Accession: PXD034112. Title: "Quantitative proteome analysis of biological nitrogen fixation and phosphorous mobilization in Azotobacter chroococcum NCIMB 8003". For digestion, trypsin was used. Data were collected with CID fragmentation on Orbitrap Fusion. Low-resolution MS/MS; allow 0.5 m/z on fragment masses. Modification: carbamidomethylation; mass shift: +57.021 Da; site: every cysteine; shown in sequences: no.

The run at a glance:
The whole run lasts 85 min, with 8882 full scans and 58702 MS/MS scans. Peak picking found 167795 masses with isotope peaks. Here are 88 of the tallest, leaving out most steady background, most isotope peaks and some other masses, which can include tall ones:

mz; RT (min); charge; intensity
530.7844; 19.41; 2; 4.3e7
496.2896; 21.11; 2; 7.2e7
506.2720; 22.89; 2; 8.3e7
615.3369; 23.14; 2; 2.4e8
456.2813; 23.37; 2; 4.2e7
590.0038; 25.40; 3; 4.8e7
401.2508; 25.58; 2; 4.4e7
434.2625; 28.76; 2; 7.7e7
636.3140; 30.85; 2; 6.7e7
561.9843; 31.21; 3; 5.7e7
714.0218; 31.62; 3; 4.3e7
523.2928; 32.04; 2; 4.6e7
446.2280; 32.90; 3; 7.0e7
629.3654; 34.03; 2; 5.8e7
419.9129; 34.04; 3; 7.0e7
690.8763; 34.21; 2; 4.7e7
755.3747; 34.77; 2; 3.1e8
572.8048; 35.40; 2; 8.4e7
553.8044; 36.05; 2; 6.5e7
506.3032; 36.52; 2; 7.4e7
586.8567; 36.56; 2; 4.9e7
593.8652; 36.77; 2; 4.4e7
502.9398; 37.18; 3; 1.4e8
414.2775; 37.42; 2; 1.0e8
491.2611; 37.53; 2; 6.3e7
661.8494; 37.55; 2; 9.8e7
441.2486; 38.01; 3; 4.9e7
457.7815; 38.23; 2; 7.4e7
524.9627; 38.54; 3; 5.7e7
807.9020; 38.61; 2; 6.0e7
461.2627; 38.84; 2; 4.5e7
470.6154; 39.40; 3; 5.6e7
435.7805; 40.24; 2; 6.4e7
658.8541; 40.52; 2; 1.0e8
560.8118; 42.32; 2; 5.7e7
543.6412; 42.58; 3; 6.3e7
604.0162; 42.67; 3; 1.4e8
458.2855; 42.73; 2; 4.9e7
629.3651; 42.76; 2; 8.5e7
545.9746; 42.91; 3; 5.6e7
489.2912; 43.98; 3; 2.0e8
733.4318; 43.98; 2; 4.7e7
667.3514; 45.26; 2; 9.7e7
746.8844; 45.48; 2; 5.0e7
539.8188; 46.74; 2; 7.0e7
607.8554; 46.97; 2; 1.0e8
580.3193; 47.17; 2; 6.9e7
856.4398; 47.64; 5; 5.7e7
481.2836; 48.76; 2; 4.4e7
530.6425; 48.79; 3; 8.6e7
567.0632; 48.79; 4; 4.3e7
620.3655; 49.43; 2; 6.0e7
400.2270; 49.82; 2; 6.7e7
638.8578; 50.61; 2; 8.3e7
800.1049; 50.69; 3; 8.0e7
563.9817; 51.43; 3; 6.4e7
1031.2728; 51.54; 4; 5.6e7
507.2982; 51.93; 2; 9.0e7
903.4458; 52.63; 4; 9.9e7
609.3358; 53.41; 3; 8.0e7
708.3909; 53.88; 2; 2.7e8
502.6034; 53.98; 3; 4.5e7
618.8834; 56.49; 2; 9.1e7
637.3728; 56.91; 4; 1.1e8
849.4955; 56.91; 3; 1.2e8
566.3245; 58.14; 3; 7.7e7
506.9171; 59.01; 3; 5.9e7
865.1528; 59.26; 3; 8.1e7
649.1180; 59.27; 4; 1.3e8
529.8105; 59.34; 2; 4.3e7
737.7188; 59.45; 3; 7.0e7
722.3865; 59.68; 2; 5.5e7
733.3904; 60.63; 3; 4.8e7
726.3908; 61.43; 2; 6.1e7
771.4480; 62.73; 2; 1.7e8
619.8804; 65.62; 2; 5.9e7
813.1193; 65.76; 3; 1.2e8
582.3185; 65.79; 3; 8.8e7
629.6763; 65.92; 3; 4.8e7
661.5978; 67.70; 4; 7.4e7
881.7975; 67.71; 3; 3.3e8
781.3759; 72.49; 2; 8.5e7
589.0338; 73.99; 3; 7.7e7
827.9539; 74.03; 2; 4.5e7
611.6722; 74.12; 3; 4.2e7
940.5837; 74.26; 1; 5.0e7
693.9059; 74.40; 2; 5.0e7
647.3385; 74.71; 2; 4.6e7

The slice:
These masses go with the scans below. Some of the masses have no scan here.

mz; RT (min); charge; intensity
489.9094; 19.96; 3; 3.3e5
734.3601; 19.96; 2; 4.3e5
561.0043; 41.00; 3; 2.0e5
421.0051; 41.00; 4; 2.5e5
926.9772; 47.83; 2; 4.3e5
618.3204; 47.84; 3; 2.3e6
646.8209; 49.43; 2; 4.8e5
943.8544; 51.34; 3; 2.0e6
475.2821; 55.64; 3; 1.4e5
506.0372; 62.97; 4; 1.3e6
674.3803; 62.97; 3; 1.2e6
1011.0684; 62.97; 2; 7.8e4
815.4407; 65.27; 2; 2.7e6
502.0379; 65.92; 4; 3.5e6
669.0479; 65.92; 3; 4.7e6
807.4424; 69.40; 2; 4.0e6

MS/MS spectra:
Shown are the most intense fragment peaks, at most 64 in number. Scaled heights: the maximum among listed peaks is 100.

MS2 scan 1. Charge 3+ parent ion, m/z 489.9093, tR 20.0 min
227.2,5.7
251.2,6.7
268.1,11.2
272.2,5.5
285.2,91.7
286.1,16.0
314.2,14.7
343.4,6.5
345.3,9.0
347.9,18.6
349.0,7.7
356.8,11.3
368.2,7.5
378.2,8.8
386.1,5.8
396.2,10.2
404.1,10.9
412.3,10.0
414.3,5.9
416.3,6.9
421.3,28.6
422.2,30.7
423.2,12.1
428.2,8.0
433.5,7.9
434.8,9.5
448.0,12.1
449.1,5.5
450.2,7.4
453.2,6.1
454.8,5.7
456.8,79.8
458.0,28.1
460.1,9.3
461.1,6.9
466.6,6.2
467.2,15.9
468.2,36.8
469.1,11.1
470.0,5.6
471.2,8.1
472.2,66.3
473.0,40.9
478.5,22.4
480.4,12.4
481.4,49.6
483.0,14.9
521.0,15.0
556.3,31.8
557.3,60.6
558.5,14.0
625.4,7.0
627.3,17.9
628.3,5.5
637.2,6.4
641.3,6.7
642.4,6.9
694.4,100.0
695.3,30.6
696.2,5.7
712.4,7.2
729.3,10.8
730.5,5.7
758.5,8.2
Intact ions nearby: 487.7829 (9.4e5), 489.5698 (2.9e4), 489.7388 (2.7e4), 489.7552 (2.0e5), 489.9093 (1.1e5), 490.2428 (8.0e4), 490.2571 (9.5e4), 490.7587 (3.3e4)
Marked peaks: 428.2: y4; 556.3: y6; 627.3: y7; 414.3: y9++; 641.3: b6; 712.4: b7; 356.8: b7++; 421.3: b8++; 456.8: b9++; 521.0: b11++; 467.2: y5-H2O; 412.3: b8-H2O++; 448.0: b9-H2O++; 314.2: y3 or y7++; 628.3: y7 13C
Ranked matches:
- SRPQTAAEAAGNSHA (99%)

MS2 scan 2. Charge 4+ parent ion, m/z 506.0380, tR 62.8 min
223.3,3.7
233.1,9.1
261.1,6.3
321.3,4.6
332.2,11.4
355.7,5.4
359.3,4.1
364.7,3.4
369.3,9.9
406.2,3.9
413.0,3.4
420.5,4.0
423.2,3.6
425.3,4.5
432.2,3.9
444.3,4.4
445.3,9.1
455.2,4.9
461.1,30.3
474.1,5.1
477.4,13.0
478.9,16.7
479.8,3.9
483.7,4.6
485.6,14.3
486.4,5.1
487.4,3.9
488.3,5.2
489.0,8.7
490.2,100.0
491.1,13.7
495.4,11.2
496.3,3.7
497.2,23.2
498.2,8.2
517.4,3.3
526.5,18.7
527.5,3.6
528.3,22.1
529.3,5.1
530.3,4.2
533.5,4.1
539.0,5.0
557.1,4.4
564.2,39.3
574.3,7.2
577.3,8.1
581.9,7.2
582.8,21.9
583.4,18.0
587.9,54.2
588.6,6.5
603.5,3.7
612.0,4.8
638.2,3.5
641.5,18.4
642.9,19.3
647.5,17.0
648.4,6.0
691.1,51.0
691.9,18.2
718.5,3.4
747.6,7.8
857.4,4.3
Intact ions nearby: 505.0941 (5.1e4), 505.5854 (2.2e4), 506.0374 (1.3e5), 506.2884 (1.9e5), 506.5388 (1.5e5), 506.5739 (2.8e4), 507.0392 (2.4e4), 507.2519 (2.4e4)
Marked peaks: 445.3: y4; 369.3: y6++; 526.5: y9++; 582.8: y10++; 647.5: y11++; 691.1: y12++; 461.1: y12+++; 747.6: y13++; 564.2: y15+++; 587.9: y16+++; 261.1: b2; 332.2: b3; 528.3: b5; 641.5: b6; 857.4: b8; 485.6: b9++; 642.9: b12++; 233.1: a2; 529.3: b5 13C
Ranked matches:
- M(ox)IAPVLSEIAKDYEGKLK (99%)

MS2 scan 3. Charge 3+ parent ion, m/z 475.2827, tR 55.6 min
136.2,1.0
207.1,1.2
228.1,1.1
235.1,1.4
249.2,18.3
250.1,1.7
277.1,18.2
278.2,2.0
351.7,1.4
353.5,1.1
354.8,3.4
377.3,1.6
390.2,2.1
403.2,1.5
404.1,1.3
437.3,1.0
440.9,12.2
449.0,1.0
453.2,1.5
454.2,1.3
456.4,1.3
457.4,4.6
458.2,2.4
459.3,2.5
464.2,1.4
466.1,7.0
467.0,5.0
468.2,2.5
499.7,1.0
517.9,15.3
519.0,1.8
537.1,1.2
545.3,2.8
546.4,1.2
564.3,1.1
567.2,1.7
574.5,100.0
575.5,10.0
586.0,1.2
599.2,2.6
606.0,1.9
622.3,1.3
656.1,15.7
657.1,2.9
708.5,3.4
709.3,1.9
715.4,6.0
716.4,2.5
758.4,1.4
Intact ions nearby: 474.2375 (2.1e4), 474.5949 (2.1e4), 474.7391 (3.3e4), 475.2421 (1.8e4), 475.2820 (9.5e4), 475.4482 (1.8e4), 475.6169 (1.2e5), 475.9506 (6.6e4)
Marked peaks: 708.5: y5; 354.8: y5++; 517.9: y8++; 574.5: y9++; 656.1: y10++; 277.1: b2; 390.2: b3; 249.2: a2; 709.3: y5 13C
Ranked matches:
- IYIVKVPYCLR (99%)

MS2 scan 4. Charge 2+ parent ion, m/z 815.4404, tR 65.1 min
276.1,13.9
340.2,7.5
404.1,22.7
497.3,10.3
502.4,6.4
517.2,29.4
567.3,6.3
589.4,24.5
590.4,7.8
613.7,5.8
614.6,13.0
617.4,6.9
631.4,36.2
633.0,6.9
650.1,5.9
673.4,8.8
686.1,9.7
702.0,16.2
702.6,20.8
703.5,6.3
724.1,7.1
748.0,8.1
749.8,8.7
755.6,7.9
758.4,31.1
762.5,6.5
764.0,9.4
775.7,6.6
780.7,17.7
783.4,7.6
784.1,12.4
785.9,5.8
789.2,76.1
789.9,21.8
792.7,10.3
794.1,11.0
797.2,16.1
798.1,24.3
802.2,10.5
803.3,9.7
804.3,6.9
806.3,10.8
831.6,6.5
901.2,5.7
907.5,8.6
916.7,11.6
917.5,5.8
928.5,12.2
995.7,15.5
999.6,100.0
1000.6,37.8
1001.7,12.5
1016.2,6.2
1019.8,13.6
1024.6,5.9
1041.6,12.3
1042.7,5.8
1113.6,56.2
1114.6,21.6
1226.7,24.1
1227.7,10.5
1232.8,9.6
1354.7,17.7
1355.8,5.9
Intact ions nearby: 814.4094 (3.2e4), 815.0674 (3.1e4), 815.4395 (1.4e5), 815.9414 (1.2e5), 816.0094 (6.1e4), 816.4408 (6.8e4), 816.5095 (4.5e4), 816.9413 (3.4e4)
Marked peaks: 502.4: y4; 589.4: y5; 702.6: y6; 831.6: y7; 999.6: y9; 1113.6: y10; 1226.7: y11; 1354.7: y12; 276.1: b2; 404.1: b3; 517.2: b4; 631.4: b5; 928.5: b8; 1041.6: b9; 1024.6: b9-NH3; 806.3: parent-H2O++; 590.4: y5 13C; 703.5: y6 13C; 1000.6: y9 13C; 1042.7: b9 13C; 1114.6: y10 13C; 1227.7: y11 13C; 1355.8: y12 13C
Ranked matches:
- M(ox)QQLNPAEISEIIK (99%)

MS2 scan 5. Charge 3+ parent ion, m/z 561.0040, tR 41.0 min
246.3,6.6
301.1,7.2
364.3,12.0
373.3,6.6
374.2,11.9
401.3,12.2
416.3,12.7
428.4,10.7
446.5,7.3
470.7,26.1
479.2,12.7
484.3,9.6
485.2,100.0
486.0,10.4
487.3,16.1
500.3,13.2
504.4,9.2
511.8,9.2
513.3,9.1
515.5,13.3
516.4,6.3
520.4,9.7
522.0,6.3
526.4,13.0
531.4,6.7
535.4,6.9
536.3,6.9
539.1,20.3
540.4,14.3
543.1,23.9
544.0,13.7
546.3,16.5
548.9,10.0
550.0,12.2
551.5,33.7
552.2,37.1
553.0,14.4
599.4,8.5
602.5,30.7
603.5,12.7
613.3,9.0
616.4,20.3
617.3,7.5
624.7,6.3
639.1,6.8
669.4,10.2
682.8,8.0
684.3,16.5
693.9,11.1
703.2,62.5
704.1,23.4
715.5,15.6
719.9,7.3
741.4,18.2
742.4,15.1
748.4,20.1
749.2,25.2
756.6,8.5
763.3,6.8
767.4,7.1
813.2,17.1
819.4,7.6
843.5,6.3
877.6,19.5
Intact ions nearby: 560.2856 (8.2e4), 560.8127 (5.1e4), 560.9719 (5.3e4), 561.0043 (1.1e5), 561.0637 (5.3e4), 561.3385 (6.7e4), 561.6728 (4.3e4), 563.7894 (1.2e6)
Marked peaks: 416.3: y3; 515.5: y4; 602.5: y5; 715.5: y6; 843.5: y7; 470.7: y8++; 613.3: y11++; 485.2: y13+++; 741.4: b7; 540.4: b10++; 535.4: b5-H2O; 536.3: b5-NH3; 531.4: b10-H2O++; 603.5: y5 13C
Ranked matches:
- LDARPSTPQLSVLKR (99%)

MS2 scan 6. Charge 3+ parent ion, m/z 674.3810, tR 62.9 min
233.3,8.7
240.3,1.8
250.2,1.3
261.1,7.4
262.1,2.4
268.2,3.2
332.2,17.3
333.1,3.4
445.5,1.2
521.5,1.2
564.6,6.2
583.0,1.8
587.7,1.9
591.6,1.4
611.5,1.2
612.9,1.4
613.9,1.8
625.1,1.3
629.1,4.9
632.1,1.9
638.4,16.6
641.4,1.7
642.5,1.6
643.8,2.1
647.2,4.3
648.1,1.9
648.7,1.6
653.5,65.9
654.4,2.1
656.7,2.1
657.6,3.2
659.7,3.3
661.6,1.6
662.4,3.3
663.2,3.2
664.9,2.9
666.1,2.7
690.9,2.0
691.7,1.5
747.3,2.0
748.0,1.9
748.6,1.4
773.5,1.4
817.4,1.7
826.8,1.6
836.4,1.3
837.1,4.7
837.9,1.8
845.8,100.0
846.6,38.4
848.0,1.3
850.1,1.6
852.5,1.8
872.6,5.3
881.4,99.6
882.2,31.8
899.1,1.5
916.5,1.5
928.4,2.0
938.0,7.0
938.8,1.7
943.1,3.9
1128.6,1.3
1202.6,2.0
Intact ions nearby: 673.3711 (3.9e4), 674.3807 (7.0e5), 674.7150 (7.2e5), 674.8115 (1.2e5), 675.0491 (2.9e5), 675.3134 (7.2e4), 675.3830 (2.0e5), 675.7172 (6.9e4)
Marked peaks: 845.8: y15++; 261.1: b2; 332.2: b3; 638.4: y11-H2O++; 233.3: a2; 881.4: b16++ or y16++
Ranked matches:
- M(ox)IAPVLSEIAKDYEGKLK (99%)

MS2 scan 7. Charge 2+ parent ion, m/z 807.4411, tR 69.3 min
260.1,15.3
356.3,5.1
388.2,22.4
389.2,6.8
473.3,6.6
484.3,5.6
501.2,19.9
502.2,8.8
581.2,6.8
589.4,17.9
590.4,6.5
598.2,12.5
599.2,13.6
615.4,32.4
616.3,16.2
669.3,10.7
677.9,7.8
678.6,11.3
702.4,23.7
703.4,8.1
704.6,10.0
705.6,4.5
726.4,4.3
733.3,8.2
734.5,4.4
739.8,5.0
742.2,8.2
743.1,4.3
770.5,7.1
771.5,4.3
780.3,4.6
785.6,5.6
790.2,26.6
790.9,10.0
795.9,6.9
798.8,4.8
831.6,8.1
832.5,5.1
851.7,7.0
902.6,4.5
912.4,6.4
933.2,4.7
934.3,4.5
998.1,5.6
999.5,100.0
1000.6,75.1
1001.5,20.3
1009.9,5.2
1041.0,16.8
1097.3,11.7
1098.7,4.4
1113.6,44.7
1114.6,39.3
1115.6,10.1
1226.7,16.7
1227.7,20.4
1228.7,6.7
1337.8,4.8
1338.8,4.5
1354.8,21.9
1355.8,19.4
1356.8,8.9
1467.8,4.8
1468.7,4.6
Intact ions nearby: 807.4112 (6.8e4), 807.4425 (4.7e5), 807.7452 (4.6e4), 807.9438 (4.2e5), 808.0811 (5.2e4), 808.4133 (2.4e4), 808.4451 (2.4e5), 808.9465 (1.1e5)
Against scan 4, the neutral mass is about 16.00 Da lighter. Shared peaks include that scan's y5, y6, y7, y9, y10, y11 and y12. Shifted by that mass: scan 4's b2 to 260.1, b3 to 388.2, b4 to 501.2, b5 to 615.4, b8 to 912.4.
Marked peaks: 589.4: y5; 702.4: y6; 831.6: y7; 902.6: y8; 999.5: y9; 1113.6: y10; 1226.7: y11; 1354.8: y12; 677.9: y12++; 742.2: y13++; 260.1: b2; 388.2: b3; 501.2: b4; 615.4: b5; 912.4: b8; 1467.8: b13; 356.3: y3-NH3; 598.2: b5-NH3; 473.3: a4; 389.2: b3 13C; 590.4: y5 13C; 616.3: b5 13C; 703.4: y6 13C; 832.5: y7 13C; 1000.6: y9 13C; 1114.6: y10 13C; 1355.8: y12 13C; 1468.7: b13 13C
Ranked matches:
- MQQLNPAEISEIIK (99%)

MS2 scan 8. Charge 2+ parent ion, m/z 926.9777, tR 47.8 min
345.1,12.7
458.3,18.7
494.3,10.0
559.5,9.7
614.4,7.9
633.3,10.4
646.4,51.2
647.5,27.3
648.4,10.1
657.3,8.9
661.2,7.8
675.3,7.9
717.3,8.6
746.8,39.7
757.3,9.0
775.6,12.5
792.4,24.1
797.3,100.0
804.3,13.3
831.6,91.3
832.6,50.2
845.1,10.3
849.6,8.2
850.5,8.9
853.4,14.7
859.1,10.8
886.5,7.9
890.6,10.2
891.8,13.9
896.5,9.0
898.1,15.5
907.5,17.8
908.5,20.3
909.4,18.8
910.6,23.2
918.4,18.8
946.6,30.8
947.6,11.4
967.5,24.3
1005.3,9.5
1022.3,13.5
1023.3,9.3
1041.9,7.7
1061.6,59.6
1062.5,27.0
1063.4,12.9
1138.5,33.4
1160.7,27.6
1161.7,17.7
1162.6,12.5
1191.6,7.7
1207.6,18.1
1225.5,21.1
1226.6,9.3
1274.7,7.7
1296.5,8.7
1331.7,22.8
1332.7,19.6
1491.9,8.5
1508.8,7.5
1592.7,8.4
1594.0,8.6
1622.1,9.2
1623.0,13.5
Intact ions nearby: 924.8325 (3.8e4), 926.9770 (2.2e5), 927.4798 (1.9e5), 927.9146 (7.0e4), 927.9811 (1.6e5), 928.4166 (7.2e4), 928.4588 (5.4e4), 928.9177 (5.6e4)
Marked peaks: 345.1: y3; 458.3: y4; 559.5: y5; 646.4: y6; 831.6: y8; 946.6: y9; 1061.6: y10; 1160.7: y11; 1274.7: y12; 1331.7: y13; 1491.9: y14; 746.8: y14++; 1592.7: y15; 797.3: y15++; 792.4: b7; 907.5: b8; 1022.3: b9; 1207.6: b11; 1508.8: b14; 675.3: b6-H2O; 494.3: a4; 647.5: y6 13C; 832.6: y8 13C; 947.6: y9 13C; 1023.3: b9 13C; 1062.5: y10 13C; 1161.7: y11 13C; 1332.7: y13 13C
Ranked matches:
- FLTCGNVDDGKSTLIGR (99%)

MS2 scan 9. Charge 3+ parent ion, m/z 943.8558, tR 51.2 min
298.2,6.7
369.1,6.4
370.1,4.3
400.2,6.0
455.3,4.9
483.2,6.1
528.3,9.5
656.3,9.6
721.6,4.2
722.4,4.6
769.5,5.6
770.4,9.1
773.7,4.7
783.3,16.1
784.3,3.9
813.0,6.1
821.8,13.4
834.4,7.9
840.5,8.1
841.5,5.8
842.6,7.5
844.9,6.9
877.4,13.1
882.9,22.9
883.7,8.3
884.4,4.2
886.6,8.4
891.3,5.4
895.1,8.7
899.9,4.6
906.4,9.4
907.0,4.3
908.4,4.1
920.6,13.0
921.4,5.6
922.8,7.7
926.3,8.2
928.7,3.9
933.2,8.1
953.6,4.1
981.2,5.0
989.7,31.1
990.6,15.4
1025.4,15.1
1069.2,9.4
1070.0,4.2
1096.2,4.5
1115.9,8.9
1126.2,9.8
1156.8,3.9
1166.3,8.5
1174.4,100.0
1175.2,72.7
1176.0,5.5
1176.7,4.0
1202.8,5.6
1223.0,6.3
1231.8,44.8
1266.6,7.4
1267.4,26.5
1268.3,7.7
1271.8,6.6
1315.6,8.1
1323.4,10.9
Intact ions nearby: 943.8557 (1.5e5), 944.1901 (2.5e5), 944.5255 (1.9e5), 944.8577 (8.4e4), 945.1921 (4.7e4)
Marked peaks: 400.2: y3; 528.3: y4; 656.3: y5; 769.5: y6; 840.5: y7; 953.6: y8; 989.7: y16++; 1025.4: y17++; 1174.4: y20++; 783.3: y20+++; 1266.6: y22++; 1323.4: y23++; 920.6: y24+++; 298.2: b3; 369.1: b4; 483.2: b5; 834.4: b9-H2O
Ranked matches:
- AIIANPNSAPEQRWEAQIALQKQPR (99%)

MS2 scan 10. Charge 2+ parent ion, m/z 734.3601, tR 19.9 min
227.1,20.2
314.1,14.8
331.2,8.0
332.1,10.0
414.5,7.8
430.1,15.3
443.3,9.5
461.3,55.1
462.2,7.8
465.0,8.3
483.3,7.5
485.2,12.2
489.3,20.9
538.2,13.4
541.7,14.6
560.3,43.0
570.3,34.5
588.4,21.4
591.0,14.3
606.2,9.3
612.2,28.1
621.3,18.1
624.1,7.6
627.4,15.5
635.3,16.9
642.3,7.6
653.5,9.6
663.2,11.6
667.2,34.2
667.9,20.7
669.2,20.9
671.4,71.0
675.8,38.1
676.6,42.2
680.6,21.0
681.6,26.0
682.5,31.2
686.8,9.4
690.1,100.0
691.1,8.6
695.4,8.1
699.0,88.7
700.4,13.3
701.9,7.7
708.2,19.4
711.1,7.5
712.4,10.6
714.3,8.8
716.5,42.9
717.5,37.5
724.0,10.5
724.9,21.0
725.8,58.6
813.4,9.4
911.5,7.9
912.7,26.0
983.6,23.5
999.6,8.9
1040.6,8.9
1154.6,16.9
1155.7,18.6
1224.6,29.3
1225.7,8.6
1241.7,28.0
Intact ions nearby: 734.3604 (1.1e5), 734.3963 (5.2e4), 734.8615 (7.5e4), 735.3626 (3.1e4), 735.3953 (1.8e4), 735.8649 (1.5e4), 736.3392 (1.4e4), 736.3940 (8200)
The same neutral mass as scan 1, at another charge and at about the same time. Shared peaks include scan 1's b7, y7 and y9++.
Marked peaks: 314.1: y3; 485.2: y5; 627.4: y7; 414.5: y9++; 999.6: y11; 1224.6: y13; 570.3: b5; 712.4: b7; 983.6: b10; 1040.6: b11; 1154.6: b12; 1241.7: b13; 690.1: b14++; 695.4: b7-NH3; 483.3: b10-H2O++; 227.1: y2 or b2-NH3; 725.8: parent-H2O++; 1225.7: y13 13C
Ranked matches:
- SRPQTAAEAAGNSHA (99%)

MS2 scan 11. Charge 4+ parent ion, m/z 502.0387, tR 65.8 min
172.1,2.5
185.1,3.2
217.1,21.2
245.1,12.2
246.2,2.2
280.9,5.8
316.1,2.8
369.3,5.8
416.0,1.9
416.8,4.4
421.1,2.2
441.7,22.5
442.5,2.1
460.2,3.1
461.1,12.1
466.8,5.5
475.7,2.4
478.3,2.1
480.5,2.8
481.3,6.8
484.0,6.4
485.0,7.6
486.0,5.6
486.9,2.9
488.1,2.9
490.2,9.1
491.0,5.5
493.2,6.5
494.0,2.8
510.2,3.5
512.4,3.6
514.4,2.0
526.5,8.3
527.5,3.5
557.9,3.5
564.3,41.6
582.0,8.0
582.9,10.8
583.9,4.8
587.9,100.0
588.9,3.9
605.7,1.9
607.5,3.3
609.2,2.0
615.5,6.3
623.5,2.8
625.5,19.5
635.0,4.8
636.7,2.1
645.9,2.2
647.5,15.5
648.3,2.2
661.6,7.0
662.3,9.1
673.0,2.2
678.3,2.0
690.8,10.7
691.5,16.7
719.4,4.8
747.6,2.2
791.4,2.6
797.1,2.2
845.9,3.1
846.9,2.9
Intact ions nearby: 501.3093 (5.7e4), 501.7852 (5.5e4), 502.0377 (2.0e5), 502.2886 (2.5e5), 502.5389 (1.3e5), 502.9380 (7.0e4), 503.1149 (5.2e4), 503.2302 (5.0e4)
Against scan 2, this peptide measures about 16.00 Da lighter. Shared peaks include scan 2's y9++, y11++, y12++, y12+++, y13++, y15+++ and y16+++. Moved by the same mass: that scan's b2 to 245.1, b3 to 316.1, b5 to 512.4.
Marked peaks: 526.5: y9++; 647.5: y11++; 690.8: y12++; 461.1: y12+++; 747.6: y13++; 797.1: y14++; 564.3: y15+++; 587.9: y16+++; 245.1: b2; 316.1: b3; 512.4: b5; 217.1: a2; 582.9: y10++ or b16+++; 625.5: b6 or y17+++
Ranked matches:
- MIAPVLSEIAKDYEGKLK (99%)

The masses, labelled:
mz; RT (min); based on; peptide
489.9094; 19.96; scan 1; SRPQTAAEAAGNSHA
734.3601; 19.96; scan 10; SRPQTAAEAAGNSHA
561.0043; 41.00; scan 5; LDARPSTPQLSVLKR
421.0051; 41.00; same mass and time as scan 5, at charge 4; LDARPSTPQLSVLKR
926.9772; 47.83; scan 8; FLTCGNVDDGKSTLIGR
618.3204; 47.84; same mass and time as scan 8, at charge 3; FLTCGNVDDGKSTLIGR
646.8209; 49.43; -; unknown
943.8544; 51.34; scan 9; AIIANPNSAPEQRWEAQIALQKQPR
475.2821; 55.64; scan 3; IYIVKVPYCLR
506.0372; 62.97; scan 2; M(ox)IAPVLSEIAKDYEGKLK
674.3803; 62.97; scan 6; M(ox)IAPVLSEIAKDYEGKLK
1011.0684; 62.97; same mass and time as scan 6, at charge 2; M(ox)IAPVLSEIAKDYEGKLK
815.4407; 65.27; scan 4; M(ox)QQLNPAEISEIIK
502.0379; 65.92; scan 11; MIAPVLSEIAKDYEGKLK
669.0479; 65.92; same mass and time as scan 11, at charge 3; MIAPVLSEIAKDYEGKLK
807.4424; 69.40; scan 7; MQQLNPAEISEIIK